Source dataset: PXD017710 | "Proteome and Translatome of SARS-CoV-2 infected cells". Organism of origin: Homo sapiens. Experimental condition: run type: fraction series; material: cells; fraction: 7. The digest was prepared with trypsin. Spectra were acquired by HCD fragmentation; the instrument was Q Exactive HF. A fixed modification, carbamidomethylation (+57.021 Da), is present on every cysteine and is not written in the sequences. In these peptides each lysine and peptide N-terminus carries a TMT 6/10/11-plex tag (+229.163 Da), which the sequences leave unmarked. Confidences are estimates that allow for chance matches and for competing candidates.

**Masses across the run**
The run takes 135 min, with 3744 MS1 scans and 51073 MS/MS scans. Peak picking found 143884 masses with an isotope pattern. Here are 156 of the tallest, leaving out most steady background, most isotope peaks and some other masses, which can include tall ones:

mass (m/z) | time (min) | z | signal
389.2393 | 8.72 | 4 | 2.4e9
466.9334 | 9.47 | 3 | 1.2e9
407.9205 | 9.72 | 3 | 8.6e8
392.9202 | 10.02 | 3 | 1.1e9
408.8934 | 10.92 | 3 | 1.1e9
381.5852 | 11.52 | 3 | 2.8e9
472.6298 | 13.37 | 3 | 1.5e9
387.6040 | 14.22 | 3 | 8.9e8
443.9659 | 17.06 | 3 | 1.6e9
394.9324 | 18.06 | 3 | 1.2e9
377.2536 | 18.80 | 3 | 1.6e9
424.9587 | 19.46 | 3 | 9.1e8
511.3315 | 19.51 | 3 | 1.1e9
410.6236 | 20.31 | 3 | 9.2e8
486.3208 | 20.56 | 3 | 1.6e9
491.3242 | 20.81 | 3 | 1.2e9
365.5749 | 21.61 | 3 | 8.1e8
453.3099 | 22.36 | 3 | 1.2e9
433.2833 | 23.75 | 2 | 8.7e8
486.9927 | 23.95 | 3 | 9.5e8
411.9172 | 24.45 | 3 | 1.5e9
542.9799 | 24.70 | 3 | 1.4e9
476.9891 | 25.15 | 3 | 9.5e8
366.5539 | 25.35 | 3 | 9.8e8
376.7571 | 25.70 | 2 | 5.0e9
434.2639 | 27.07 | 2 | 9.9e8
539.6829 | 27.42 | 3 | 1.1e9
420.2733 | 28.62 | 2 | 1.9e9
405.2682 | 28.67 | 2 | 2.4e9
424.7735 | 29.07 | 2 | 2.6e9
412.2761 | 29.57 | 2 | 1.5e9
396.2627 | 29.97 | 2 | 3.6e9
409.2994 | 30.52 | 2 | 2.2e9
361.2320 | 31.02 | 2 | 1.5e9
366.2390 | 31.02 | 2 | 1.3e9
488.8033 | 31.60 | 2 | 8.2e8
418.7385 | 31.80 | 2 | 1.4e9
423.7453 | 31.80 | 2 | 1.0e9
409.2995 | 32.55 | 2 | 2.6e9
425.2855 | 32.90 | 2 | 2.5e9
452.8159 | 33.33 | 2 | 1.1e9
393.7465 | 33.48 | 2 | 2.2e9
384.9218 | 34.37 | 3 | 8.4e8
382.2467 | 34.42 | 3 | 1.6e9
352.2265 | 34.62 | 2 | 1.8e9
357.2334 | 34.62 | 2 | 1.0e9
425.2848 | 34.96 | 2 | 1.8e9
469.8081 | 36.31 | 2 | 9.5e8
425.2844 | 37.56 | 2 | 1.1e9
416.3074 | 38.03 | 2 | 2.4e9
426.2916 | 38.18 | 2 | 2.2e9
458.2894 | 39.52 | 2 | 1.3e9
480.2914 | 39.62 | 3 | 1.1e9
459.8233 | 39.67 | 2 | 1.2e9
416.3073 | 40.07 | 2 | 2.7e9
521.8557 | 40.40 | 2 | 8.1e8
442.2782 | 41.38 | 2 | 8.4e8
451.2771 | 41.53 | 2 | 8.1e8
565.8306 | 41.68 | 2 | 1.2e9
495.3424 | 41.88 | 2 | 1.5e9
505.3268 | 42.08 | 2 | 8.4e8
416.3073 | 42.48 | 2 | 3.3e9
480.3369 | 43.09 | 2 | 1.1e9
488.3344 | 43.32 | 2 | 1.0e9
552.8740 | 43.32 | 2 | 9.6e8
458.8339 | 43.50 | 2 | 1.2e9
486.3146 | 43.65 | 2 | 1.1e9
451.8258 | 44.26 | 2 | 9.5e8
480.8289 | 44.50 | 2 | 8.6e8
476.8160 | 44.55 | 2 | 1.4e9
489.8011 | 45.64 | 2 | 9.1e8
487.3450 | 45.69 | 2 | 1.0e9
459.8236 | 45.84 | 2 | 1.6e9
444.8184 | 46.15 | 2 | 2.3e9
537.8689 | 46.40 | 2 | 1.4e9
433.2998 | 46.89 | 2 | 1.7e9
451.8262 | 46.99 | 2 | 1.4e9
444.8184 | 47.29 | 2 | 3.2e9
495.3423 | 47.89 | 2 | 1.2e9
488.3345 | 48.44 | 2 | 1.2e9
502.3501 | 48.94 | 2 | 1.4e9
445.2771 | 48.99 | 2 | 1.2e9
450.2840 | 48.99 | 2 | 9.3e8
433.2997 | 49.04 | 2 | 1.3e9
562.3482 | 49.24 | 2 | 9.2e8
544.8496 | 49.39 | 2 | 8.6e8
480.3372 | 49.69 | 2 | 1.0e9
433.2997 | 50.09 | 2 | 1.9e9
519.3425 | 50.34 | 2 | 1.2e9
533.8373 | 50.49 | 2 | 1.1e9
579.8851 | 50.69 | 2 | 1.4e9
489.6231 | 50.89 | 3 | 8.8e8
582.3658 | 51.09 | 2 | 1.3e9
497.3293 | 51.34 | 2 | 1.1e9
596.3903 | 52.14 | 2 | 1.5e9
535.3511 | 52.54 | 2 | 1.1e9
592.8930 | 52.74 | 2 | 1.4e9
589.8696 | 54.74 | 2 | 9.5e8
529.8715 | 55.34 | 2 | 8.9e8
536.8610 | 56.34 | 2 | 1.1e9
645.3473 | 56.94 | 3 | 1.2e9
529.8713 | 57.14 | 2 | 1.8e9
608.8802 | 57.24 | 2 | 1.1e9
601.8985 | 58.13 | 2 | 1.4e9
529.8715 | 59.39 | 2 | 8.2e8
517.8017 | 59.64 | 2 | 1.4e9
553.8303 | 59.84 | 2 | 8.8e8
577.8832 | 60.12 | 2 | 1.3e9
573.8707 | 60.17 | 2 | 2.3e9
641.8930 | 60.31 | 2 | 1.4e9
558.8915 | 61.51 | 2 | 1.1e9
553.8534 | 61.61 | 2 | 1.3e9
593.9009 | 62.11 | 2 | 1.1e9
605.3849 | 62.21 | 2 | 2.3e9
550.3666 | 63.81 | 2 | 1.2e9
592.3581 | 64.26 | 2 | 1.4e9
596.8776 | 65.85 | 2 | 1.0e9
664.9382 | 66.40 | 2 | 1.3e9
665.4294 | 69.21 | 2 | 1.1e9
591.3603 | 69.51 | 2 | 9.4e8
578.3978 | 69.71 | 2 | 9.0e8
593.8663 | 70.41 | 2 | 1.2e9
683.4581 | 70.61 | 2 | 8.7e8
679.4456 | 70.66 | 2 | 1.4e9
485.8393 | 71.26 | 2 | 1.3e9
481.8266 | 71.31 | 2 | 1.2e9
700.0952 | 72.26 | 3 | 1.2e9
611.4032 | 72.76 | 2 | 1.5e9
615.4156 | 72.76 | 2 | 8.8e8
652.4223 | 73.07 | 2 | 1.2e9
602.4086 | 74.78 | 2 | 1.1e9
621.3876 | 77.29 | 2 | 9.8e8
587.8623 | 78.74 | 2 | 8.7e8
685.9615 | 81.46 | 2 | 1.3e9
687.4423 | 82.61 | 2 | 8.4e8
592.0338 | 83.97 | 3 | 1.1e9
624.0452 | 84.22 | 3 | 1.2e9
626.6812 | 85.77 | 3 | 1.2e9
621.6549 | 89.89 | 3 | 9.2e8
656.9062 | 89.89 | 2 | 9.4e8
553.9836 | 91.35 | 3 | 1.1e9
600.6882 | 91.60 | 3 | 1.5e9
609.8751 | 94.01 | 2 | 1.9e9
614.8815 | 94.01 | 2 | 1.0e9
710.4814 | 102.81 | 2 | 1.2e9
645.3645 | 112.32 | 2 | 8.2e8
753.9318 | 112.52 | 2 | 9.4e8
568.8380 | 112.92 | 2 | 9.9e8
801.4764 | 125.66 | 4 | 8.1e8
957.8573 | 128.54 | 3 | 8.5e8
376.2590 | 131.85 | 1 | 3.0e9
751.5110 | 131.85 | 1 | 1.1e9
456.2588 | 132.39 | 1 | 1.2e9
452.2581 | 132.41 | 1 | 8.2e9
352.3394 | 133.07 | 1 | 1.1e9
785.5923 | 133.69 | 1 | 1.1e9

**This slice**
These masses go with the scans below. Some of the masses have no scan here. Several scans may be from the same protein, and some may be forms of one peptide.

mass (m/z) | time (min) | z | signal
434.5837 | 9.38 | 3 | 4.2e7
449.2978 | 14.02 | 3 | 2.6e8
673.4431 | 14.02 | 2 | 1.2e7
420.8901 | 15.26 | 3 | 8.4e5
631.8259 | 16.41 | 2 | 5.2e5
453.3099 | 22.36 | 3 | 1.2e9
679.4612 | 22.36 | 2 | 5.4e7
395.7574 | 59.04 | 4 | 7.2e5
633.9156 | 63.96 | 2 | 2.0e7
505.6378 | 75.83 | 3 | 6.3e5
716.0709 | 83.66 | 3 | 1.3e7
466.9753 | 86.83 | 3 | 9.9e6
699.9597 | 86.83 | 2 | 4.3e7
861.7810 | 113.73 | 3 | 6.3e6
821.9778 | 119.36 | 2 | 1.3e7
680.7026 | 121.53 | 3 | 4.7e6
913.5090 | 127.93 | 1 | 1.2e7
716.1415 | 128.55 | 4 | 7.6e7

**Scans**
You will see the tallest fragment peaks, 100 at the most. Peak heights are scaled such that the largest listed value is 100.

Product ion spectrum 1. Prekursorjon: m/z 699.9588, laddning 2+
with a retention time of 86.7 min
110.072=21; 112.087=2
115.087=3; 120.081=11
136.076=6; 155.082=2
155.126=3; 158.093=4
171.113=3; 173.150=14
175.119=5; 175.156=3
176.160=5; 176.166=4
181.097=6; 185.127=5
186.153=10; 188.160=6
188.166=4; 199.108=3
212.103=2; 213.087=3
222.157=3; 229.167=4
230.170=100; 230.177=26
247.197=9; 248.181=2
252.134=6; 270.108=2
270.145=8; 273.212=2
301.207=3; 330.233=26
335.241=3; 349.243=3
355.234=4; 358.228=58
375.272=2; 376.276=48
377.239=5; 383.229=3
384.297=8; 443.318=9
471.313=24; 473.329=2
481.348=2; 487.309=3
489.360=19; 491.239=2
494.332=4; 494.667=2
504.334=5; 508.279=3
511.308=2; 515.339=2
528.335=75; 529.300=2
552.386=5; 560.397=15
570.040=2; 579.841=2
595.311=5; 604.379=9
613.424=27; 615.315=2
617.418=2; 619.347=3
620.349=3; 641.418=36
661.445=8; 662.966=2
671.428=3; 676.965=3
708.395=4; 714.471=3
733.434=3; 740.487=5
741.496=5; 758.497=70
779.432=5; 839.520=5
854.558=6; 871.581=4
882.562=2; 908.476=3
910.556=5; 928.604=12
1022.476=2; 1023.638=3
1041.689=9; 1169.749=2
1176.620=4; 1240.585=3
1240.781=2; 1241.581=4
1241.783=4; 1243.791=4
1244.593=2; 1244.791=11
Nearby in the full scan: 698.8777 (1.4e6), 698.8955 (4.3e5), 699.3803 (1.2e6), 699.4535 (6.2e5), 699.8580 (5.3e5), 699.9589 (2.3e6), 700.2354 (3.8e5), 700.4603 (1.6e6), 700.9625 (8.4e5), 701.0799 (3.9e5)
Peptide candidates:
#1 QLGLPTALK [99%]
Source protein: mRNA turnover protein 4 homolog (MRTO4, Q9UKD2)
Peak assignments: 230.170 (whole tag); 528.335 (b3); 758.497 (y5); 358.228 (b1); 376.276 (y1); 641.418 (b4); 613.424 (a4); 330.233 (a1); 471.313 (b2); 489.360 (y2); 560.397 (y3); 928.604 (y7); 1041.689 (y8); 443.318 (a2); 270.145 (int. PTA); 661.445 (y4); 181.097 (int. PT-H2O); 252.134 (int. PTA-H2O); 854.558 (y6-NH3); 839.520 (b6); 185.127 (int. AL); 740.487 (y5-H2O); 910.556 (b7); 871.581 (y6); 171.113 (int. LG); 199.108 (int. PT); 1023.638 (b8); 383.229 (int. LPTA); 882.562 (a7); 511.308 (b3-NH3)

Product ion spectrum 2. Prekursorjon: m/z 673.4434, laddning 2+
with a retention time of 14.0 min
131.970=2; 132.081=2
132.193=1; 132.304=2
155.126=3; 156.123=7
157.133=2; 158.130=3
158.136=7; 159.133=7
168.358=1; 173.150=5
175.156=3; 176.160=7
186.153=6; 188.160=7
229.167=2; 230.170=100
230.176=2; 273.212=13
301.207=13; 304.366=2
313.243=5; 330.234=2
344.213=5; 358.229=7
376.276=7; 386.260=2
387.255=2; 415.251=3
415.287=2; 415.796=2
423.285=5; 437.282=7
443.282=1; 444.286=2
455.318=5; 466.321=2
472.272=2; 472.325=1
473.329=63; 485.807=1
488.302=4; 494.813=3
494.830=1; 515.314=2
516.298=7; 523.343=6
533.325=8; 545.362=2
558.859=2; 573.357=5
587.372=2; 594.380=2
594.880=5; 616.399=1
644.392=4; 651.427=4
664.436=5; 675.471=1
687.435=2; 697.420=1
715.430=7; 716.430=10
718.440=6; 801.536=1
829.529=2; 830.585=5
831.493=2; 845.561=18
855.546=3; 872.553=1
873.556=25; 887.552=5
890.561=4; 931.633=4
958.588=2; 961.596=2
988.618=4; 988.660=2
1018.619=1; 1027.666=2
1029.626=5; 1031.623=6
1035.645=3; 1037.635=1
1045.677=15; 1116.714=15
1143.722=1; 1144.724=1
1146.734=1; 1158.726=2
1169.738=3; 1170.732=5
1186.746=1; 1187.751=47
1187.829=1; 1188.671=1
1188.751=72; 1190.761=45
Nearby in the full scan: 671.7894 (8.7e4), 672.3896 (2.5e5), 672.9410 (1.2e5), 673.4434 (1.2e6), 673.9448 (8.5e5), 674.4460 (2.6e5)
Peptide candidates:
#1 AGGTKPK [99%]
Source protein: Histone H1.2 (H1-2, P16403)
Peak assignments: 230.170 (whole tag); 473.329 (y2); 873.556 (b5); 845.561 (a5); 1045.677 (y6); 301.207 (b1); 273.212 (a1); 516.298 (b4); 437.282 (b5^2+); 376.276 (y1); 358.229 (b2); 523.343 (y6^2+); 573.357 (int. GGTK); 664.436 (precursor-H2O^2+); 830.585 (y3); 455.318 (y2-H2O); 488.302 (a4); 931.633 (y4); 415.251 (b3); 855.546 (b5-H2O); 988.660 (y5); 466.321 (y4^2+); 330.234 (a2); 387.255 (a3); 1027.666 (y6-H2O); 485.807 (b6^2+); 494.830 (y5^2+)

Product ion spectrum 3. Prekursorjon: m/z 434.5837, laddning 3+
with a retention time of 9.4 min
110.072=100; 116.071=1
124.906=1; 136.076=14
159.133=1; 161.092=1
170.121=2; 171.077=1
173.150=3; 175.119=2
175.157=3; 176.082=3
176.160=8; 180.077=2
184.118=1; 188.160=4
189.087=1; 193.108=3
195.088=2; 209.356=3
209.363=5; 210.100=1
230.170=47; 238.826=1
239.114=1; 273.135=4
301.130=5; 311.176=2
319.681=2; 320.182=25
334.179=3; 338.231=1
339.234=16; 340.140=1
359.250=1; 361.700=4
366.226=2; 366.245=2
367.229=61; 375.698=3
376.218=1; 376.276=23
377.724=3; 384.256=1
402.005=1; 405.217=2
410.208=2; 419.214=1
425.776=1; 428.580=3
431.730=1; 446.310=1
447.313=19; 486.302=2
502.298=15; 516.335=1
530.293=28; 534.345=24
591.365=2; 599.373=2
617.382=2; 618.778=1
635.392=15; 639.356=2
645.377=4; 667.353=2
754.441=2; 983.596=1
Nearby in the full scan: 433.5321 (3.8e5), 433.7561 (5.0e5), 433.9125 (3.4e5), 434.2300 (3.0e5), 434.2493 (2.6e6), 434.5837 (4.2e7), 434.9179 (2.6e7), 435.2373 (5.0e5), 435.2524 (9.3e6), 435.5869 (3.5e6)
Peptide candidates:
#1 HYHTSAK [99%]
Source protein: Ras-related protein Rab-21 (RAB21, Q9UL25)
Peak assignments: 110.072 (Imm-H); 367.229 (b1); 230.170 (whole tag); 530.293 (b2); 534.345 (y3); 376.276 (y1); 447.313 (y2); 339.234 (a1); 502.298 (a2); 635.392 (y4); 136.076 (Imm-Y); 301.130 (int. YH); 273.135 (int. YH-CO); 334.179 (b3^2+); 375.698 (b4-H2O^2+); 377.724 (y5-H2O^2+); 428.580 (precursor-H2O^3+); 639.356 (a3); 754.441 (y5-H2O); 617.382 (y4-H2O); 667.353 (b3); 171.077 (int. TS-H2O); 184.118 (b1^2+); 516.335 (y3-H2O); 239.114 (int. HT); 161.092 (int. TS-CO); 419.214 (b5-H2O^2+); 189.087 (int. TS); 359.250 (y1-NH3)

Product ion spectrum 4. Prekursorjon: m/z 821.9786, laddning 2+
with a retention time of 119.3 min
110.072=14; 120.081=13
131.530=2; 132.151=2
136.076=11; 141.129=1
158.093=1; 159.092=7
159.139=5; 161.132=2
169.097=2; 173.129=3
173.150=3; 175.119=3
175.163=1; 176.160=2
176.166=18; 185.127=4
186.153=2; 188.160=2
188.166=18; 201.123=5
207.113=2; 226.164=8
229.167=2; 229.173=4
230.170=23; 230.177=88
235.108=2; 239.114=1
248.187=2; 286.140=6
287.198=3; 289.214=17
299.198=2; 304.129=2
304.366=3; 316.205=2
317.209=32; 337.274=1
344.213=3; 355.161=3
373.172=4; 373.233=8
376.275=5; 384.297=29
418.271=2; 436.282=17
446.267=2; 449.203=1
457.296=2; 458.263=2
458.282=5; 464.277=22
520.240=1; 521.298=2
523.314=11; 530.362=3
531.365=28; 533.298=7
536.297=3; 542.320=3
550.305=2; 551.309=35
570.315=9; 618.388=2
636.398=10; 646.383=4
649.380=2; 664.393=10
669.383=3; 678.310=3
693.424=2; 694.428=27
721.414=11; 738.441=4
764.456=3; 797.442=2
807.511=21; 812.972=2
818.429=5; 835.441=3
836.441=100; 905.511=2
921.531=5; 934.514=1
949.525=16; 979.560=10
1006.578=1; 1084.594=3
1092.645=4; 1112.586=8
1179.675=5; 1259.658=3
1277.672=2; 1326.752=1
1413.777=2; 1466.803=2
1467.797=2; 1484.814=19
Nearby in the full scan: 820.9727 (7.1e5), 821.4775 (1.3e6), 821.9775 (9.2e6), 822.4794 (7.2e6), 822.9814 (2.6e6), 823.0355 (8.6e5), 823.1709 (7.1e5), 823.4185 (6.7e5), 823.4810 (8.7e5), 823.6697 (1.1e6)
Peptide candidates: not identified

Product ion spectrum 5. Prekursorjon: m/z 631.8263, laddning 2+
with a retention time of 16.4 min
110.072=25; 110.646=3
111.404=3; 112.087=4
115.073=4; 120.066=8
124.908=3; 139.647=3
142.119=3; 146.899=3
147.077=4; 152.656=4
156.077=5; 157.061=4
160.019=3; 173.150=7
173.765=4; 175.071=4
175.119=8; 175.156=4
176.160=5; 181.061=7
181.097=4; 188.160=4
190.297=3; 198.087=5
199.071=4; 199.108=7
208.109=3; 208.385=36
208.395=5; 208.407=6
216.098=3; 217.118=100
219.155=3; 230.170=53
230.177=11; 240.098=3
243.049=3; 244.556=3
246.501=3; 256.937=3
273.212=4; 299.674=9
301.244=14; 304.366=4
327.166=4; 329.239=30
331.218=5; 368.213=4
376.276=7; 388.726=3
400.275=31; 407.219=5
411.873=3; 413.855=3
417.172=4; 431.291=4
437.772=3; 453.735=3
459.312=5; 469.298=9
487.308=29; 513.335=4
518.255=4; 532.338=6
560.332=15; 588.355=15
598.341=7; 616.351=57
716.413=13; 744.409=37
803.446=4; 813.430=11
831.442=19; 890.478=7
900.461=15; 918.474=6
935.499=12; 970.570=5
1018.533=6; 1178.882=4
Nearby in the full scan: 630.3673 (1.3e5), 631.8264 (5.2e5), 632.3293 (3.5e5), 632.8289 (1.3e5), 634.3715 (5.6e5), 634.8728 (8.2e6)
Peptide candidates:
#1 VASEQSSQPT [99%]
Source protein: Cytochrome b-c1 complex subunit 1, mitochondrial (UQCRC1, P31930)
Peak assignments: 217.118 (y2); 616.351 (b4); 230.170 (whole tag); 744.409 (b5); 400.275 (b2); 329.239 (b1); 487.308 (b3); 831.442 (b6); 588.355 (a4); 900.461 (b7-H2O); 301.244 (a1); 716.413 (a5); 813.430 (b6-H2O); 469.298 (b3-H2O); 120.066 (y1); 890.478 (a7); 199.108 (y2-H2O); 598.341 (b4-H2O); 918.474 (b7); 198.087 (int. QS-H2O); 459.312 (a3); 175.071 (int. SS); 147.077 (int. SS-CO); 803.446 (a6); 327.166 (y3-H2O); 157.061 (int. SS-H2O); 216.098 (int. QS)

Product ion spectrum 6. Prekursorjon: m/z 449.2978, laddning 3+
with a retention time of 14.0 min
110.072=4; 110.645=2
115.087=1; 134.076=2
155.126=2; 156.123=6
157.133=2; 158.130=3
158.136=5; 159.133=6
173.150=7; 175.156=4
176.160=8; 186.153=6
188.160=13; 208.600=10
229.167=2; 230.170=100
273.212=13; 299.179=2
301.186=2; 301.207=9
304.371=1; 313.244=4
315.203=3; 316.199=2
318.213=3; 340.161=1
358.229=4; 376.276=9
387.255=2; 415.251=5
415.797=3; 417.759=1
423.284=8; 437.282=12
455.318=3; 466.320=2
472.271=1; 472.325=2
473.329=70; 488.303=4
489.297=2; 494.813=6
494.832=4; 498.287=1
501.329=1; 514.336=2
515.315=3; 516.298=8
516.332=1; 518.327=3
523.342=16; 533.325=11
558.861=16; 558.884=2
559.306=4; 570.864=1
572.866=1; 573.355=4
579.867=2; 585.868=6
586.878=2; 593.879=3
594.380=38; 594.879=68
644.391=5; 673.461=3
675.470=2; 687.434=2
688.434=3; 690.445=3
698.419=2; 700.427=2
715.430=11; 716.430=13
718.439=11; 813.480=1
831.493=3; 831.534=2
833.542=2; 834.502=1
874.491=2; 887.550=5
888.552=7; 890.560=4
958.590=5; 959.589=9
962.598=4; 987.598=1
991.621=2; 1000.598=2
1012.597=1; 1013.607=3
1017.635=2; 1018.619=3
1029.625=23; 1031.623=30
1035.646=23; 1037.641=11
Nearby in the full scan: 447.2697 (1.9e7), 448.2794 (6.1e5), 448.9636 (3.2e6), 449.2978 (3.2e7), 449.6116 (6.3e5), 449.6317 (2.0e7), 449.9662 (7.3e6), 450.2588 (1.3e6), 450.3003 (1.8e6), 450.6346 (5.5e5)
Same neutral mass as scan 2, at another charge and at about the same time. Shared peaks include scan 2's b3, b4, b5^2+, y1, y2, y4^2+, y5^2+ and y6^2+.
Peptide candidates:
#1 AGGTKPK [99%]
Source protein: Histone H1.2 (H1-2, P16403)
Peak assignments: 230.170 (whole tag); 473.329 (y2); 523.342 (y6^2+); 273.212 (a1); 437.282 (b5^2+); 376.276 (y1); 301.207 (b1); 516.298 (b4); 415.251 (b3); 573.355 (int. GGTK); 488.303 (a4); 358.229 (b2); 494.832 (y5^2+); 455.318 (y2-H2O); 415.797 (y3^2+); 514.336 (y6-H2O^2+); 387.255 (a3); 466.320 (y4^2+); 498.287 (b4-H2O); 516.332 (int. GTK)

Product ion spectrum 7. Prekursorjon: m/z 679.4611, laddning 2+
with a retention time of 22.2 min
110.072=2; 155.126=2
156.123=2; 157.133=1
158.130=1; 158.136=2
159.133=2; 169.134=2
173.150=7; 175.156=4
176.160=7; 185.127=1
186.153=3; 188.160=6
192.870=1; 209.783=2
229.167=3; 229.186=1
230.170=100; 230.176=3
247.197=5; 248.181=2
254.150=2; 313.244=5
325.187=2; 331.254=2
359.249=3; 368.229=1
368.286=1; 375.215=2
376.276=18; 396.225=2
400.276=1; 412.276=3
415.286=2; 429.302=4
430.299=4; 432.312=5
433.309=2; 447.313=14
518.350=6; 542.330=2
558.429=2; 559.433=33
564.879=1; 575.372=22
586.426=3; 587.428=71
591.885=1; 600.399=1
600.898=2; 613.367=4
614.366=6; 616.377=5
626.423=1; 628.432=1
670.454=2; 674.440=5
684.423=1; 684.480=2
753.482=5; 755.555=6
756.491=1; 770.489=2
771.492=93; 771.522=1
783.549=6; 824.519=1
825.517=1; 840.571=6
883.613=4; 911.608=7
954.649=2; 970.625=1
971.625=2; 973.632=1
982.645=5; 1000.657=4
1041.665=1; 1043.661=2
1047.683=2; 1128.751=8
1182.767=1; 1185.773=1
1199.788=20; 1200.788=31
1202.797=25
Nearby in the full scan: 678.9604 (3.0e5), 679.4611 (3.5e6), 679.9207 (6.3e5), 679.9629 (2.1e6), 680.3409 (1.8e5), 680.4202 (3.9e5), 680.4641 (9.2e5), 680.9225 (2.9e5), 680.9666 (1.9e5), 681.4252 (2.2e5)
Peptide candidates:
#1 KPVGAAK [99%]
Source protein: Histone H1.2 (H1-2, P16403)
Peak assignments: 230.170 (whole tag); 771.492 (y6); 587.428 (b1); 559.433 (a1); 575.372 (y4); 376.276 (y1); 447.313 (y2); 911.608 (b5); 783.549 (b3); 840.571 (b4); 755.555 (a3); 518.350 (y3); 674.440 (y5); 982.645 (b6); 429.302 (y2-H2O); 883.613 (a5); 412.276 (b4-NH3^2+); 359.249 (y1-NH3); 325.187 (int. PVGA); 684.480 (b2); 254.150 (int. PVG); 954.649 (a6); 396.225 (int. PVGAA); 670.454 (precursor-H2O^2+)

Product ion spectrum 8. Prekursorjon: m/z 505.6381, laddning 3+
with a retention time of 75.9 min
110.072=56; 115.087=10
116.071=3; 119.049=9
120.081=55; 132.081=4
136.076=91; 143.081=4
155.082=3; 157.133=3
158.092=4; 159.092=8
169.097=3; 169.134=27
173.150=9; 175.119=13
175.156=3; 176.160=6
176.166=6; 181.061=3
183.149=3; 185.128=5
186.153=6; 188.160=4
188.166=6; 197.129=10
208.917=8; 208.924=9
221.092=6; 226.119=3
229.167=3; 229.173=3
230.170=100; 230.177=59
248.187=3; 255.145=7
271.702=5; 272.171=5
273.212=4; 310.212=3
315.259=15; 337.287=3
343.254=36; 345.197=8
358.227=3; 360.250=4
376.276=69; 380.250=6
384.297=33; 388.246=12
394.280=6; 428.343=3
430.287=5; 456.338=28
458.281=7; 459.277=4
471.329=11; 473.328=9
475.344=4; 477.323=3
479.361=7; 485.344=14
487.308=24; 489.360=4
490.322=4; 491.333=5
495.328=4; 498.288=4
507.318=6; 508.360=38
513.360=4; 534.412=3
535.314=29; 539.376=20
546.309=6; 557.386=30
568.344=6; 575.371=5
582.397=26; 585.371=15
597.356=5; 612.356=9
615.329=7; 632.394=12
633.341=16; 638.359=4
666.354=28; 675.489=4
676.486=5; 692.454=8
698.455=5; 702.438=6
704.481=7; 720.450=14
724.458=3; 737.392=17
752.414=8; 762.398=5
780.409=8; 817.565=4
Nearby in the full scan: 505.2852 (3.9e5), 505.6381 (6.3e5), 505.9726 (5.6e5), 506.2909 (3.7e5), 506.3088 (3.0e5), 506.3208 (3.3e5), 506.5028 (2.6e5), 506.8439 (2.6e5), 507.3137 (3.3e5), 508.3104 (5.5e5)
Peptide candidates:
#1 ILTYYGAQK [99%]
Source protein: Helicase SRCAP (SRCAP, Q6ZRS2)
Peak assignments: 230.170 (whole tag); 136.076 (Imm-Y); 376.276 (y1); 343.254 (b1); 557.386 (b3); 456.338 (b2); 487.308 (y2-NH3); 539.376 (b3-H2O); 315.259 (a1); 720.450 (b4); 632.394 (y4); 692.454 (a4); 702.438 (b4-H2O); 575.371 (y3); 428.343 (a2)

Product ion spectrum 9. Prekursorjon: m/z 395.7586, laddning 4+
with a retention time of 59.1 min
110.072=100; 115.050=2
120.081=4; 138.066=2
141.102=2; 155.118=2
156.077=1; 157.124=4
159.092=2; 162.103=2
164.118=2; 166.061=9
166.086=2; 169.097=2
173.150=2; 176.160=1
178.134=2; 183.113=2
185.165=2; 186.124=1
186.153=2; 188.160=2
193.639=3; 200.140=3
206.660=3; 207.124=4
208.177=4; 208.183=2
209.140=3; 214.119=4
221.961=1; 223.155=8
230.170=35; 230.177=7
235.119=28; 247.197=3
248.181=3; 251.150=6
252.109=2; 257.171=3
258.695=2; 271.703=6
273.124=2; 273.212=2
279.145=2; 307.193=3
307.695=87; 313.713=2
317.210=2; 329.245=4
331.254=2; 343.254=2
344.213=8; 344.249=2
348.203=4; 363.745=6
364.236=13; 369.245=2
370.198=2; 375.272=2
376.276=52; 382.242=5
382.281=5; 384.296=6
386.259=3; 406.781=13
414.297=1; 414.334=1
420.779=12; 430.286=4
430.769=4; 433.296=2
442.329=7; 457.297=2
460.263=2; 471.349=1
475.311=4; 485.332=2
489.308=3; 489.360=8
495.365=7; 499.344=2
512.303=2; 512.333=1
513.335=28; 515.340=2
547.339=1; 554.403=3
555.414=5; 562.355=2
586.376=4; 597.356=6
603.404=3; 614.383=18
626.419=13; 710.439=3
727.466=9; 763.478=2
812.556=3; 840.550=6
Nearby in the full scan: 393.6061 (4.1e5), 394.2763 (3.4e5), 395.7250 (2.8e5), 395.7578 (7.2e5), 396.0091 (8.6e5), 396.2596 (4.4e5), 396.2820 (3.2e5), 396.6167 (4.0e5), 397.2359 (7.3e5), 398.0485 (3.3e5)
Peptide candidates:
#1 RIDIIHNLK [99%]
Source protein: YEATS domain-containing protein 2 (YEATS2, Q9ULM3)
Peak assignments: 110.072 (Imm-H); 307.695 (b3^2+); 376.276 (y1); 230.170 (whole tag); 614.383 (b3); 364.236 (b4^2+); 420.779 (b5^2+); 727.466 (b4); 489.360 (y2); 223.155 (int. IH-CO); 597.356 (b3-NH3); 251.150 (int. IH); 840.550 (b5); 489.308 (b6^2+); 603.404 (y3); 710.439 (b4-NH3); 193.639 (b1^2+); 812.556 (a5); 252.109 (int. HN); 471.349 (y2-H2O)

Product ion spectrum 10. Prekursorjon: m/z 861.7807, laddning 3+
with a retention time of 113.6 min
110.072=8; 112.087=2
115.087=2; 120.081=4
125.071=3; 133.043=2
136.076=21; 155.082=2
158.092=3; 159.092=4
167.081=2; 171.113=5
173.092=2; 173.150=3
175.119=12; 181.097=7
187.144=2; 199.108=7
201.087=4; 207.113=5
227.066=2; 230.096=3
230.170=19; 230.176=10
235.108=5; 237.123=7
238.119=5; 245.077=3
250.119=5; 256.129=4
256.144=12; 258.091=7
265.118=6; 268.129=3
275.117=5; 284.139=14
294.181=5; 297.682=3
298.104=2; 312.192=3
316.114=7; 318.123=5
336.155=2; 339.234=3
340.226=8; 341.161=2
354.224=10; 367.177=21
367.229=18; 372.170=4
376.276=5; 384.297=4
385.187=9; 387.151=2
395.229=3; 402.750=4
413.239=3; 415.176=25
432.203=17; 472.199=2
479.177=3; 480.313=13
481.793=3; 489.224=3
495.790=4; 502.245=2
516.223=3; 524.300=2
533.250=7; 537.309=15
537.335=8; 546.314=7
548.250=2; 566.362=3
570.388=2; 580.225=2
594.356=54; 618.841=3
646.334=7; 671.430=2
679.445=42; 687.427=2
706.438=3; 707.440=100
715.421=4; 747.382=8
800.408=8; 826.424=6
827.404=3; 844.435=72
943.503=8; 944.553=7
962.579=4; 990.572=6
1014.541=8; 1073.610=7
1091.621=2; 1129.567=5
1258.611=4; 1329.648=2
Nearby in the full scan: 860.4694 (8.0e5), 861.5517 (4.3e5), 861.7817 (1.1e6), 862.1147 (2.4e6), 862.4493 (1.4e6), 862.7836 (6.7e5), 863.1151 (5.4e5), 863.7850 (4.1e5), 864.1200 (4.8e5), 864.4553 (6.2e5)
Peptide candidates:
#1 HLGGIPWTYAEDAVPTLTPCR [99%]
Source protein: Cytochrome b-c1 complex subunit 1, mitochondrial (UQCRC1, P31930)
Peak assignments: 707.440 (b5); 844.435 (y7); 594.356 (b4); 679.445 (a5); 415.176 (y3-NH3); 367.177 (int. PWT-H2O); 136.076 (Imm-Y); 230.170 (whole tag); 367.229 (b1); 432.203 (y3); 537.309 (b8-H2O^2+); 284.139 (int. PW); 480.313 (b2); 175.119 (y1); 256.144 (int. PW-CO); 354.224 (b5^2+); 385.187 (int. PWT); 943.503 (y8); 110.072 (Imm-H); 1014.541 (y9); 747.382 (y6); 537.335 (b3); 237.123 (int. TY-CO); 258.091 (int. PC); 199.108 (int. PT); 533.250 (y4); 546.314 (b8^2+); 316.114 (int. AED); 1073.610 (b8-H2O); 181.097 (int. PT-H2O); 646.334 (y5); 826.424 (y7-H2O); 990.572 (b7); 265.118 (int. TY); 318.123 (y2-NH3); 171.113 (int. LG); 235.108 (int. YA); 294.181 (int. PTL-H2O); 1129.567 (y10); 207.113 (int. YA-CO); 1258.611 (y11); 159.092 (Imm-W); 201.087 (int. AE); 495.790 (b7^2+); 962.579 (a7); 402.750 (b6^2+); 618.841 (b9-H2O^2+); 339.234 (a1); 297.682 (b4^2+); 312.192 (int. PTL); 158.092 (y1-NH3); 230.096 (int. PC-CO); 413.239 (int. PTLT); 245.077 (int. ED); 827.404 (y7-NH3); 516.223 (y4-NH3); 566.362 (a4); 479.177 (int. YAED); 336.155 (int. TYA); 133.043 (Imm-C(cam)); 387.151 (int. AEDA); 1091.621 (b8); 1329.648 (y12); 227.066 (int. ED-H2O); 173.092 (int. AE-CO); 112.087 (Imm-R-NH3); 548.250 (int. PWTY); 298.104 (int. AED-H2O)

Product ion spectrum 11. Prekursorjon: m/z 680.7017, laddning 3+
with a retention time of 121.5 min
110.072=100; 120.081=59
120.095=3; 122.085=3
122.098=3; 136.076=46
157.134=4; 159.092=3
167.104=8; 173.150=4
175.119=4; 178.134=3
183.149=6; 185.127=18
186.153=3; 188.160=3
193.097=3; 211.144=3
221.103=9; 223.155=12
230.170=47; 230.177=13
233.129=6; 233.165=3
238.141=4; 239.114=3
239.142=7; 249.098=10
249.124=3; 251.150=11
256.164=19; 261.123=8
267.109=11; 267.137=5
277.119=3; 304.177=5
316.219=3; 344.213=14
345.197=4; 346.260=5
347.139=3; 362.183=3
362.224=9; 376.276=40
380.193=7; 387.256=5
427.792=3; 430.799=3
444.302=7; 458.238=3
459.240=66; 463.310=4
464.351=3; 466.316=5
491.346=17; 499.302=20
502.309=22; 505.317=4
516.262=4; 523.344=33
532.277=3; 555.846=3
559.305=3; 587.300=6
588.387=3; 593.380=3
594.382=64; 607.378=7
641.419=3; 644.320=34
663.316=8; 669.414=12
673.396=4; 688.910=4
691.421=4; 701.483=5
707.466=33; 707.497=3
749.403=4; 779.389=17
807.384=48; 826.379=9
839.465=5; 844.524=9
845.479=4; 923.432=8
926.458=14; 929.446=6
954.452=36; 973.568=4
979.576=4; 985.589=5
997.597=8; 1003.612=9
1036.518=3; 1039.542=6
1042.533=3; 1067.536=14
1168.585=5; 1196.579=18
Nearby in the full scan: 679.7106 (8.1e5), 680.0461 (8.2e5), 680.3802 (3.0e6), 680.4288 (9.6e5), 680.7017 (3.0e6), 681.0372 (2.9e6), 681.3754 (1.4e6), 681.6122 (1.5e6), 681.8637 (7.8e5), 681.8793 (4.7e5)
Peptide candidates:
#1 NN[+0.9840]GAGYFLEHLAFK [95%]
Source protein: Cytochrome b-c1 complex subunit 1, mitochondrial (UQCRC1, P31930)
Peak assignments: 110.072 (Imm-H); 459.240 (b2); 594.382 (y3); 120.081 (Imm-F); 807.384 (b6); 230.170 (whole tag); 136.076 (Imm-Y); 376.276 (y1); 954.452 (b7); 644.320 (b5); 523.344 (y2); 707.466 (y4); 1196.579 (b9); 185.127 (int. LA); 779.389 (a6); 344.213 (b1); 1067.536 (b8); 926.458 (a7); 223.155 (int. HL-CO); 251.150 (int. HL); 267.109 (int. EH); 249.098 (int. EH-H2O); 844.524 (y5); 380.193 (int. LEH); 587.300 (b4); 1039.542 (a8); 1168.585 (a9); 516.262 (b3); 157.134 (int. LA-CO); 973.568 (y6); 239.114 (int. EH-CO); 559.305 (a4); 362.183 (int. LEH-H2O); 316.219 (a1)

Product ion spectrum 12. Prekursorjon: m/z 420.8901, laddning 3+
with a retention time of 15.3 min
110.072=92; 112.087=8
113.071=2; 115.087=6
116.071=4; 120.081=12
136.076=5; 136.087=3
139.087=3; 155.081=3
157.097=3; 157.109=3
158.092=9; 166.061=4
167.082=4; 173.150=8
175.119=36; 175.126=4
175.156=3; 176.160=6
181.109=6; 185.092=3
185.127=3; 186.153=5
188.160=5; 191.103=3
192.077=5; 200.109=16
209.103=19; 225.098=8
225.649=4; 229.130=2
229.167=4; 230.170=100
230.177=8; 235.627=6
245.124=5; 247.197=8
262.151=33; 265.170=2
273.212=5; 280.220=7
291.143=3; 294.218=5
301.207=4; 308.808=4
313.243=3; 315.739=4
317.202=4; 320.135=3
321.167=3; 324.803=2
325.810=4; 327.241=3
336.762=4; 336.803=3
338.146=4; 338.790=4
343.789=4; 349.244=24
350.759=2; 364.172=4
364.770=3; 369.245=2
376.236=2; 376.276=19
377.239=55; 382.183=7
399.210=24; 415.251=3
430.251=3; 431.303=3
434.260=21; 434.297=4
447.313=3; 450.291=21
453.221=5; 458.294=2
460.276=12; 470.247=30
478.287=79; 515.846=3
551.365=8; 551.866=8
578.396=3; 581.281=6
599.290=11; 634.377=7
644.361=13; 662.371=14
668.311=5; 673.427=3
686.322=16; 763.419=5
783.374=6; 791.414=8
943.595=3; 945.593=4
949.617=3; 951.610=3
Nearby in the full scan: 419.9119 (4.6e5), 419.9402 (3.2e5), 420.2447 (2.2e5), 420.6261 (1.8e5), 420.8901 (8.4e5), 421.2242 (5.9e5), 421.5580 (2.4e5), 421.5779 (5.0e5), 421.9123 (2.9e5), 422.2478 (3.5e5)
Peptide candidates:
#1 FTPSEAHSR [99%]
Source protein: Histone-lysine N-methyltransferase 2A (KMT2A, Q03164)
Peak assignments: 230.170 (whole tag); 110.072 (Imm-H); 478.287 (b2); 377.239 (b1); 175.119 (y1); 262.151 (y2); 470.247 (y4); 399.210 (y3); 349.244 (a1); 450.291 (a2); 209.103 (int. AH); 686.322 (y6); 200.109 (y3^2+); 662.371 (b4); 644.361 (b4-H2O); 120.081 (Imm-F); 460.276 (b2-H2O); 599.290 (y5); 158.092 (y1-NH3); 225.098 (int. HS); 112.087 (Imm-R-NH3); 791.414 (b5); 382.183 (y3-NH3); 634.377 (a4); 783.374 (y7); 581.281 (y5-H2O); 181.109 (int. AH-CO); 235.627 (y4^2+); 763.419 (a5); 668.311 (y6-H2O); 453.221 (y4-NH3); 245.124 (y2-NH3); 338.146 (int. EAH); 167.082 (int. PS-H2O); 157.097 (int. PS-CO); 185.092 (int. PS); 320.135 (int. EAH-H2O); 191.103 (y3-H2O^2+); 157.109 (y1-H2O); 291.143 (y5-H2O^2+)

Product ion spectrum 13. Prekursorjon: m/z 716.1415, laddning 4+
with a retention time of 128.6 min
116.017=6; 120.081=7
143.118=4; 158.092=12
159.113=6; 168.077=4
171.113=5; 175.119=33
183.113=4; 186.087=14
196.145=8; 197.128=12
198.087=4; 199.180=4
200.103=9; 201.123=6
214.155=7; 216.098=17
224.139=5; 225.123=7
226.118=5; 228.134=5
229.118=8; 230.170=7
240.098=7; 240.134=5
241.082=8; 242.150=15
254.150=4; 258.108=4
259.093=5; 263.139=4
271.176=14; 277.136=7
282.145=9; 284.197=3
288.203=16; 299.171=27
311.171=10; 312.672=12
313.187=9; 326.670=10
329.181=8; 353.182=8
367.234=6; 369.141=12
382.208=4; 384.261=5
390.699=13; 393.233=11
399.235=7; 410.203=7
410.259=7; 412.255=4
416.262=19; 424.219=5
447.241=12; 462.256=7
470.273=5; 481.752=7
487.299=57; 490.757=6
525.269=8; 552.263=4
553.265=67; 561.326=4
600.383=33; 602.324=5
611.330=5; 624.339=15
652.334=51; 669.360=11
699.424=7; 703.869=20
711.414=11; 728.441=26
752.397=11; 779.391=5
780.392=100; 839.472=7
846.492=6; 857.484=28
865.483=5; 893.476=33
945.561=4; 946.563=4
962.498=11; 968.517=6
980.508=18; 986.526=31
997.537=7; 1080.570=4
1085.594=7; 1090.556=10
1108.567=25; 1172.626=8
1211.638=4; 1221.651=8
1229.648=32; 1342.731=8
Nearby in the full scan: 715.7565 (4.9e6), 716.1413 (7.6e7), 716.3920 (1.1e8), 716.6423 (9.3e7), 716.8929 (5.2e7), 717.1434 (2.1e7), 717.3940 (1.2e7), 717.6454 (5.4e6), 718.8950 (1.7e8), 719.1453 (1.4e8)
Peptide candidates:
#1 YCVQLSQIQGLIGSVEEQLAQLR [99%]
Source protein: Keratin, type I cytoskeletal 17 (KRT17, Q04695) (or a close relative), a common contaminant
Peak assignments: 780.392 (b4); 553.265 (b2); 487.299 (y4); 652.334 (b3); 600.383 (y5); 175.119 (y1); 893.476 (b5); 1229.648 (y11); 986.526 (y8); 857.484 (y7); 299.171 (int. IQG); 728.441 (y6); 1108.567 (b7); 416.262 (y3); 980.508 (b6); 216.098 (int. SQ); 288.203 (y2); 624.339 (a3); 242.150 (int. QL); 186.087 (int. QG); 271.176 (y2-NH3); 158.092 (y1-NH3); 752.397 (a4); 962.498 (b6-H2O); 393.233 (b1); 711.414 (y6-NH3); 311.171 (int. QLS-H2O); 1090.556 (b7-H2O); 200.103 (int. AQ); 313.187 (int. QLA); 241.082 (int. EE-H2O); 329.181 (int. QLS); 1221.651 (b8); 525.269 (a2); 229.118 (int. VE); 1342.731 (y12); 1172.626 (y10); 230.170 (whole tag); 1085.594 (y9); 240.098 (int. EQ-H2O); 399.235 (y3-NH3); 214.155 (int. QL-CO); 839.472 (y7-H2O); 201.123 (int. LS); 968.517 (y8-H2O); 865.483 (a5); 470.273 (y4-NH3); 228.134 (int. VQ); 259.093 (int. EE); 171.113 (int. GL); 1211.638 (y11-H2O); 183.113 (int. LS-H2O); 412.255 (int. IQGL); 143.118 (int. GL-CO); 258.108 (int. EQ); 198.087 (int. SQ-H2O); 1080.570 (a7); 284.197 (int. GLI)

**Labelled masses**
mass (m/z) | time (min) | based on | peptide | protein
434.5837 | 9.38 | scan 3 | HYHTSAK | RAB21
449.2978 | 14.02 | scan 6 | AGGTKPK | H1-2
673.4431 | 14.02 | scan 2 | AGGTKPK | H1-2
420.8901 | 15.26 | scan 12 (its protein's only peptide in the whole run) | FTPSEAHSR | KMT2A (rests on one peptide)
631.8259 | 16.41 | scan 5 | VASEQSSQPT | UQCRC1
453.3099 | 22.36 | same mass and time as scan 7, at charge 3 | KPVGAAK | H1-2
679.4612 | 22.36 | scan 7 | KPVGAAK | H1-2
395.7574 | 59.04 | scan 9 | RIDIIHNLK | YEATS2
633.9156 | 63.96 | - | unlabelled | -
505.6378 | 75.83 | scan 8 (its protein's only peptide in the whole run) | ILTYYGAQK | SRCAP (rests on one peptide)
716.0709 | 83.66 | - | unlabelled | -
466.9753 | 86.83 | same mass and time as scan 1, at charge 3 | QLGLPTALK | MRTO4
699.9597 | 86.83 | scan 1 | QLGLPTALK | MRTO4
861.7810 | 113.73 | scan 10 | HLGGIPWTYAEDAVPTLTPCR | UQCRC1
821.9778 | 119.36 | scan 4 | unlabelled | -
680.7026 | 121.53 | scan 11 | NN[+0.9840]GAGYFLEHLAFK | UQCRC1
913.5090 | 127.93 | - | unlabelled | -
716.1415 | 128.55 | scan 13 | YCVQLSQIQGLIGSVEEQLAQLR | KRT17 (or a close relative), a contaminant

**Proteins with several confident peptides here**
- Scans 2, 6 and 7: 2 peptides of Histone H1.2 (H1-2, P16403). These scans cover residues 123-136 of its 213 residues.
- Scans 5, 10 and 11: 3 peptides of Cytochrome b-c1 complex subunit 1, mitochondrial (UQCRC1, P31930). These scans cover residues 59-68, 86-99 and 249-269 of its 480 residues.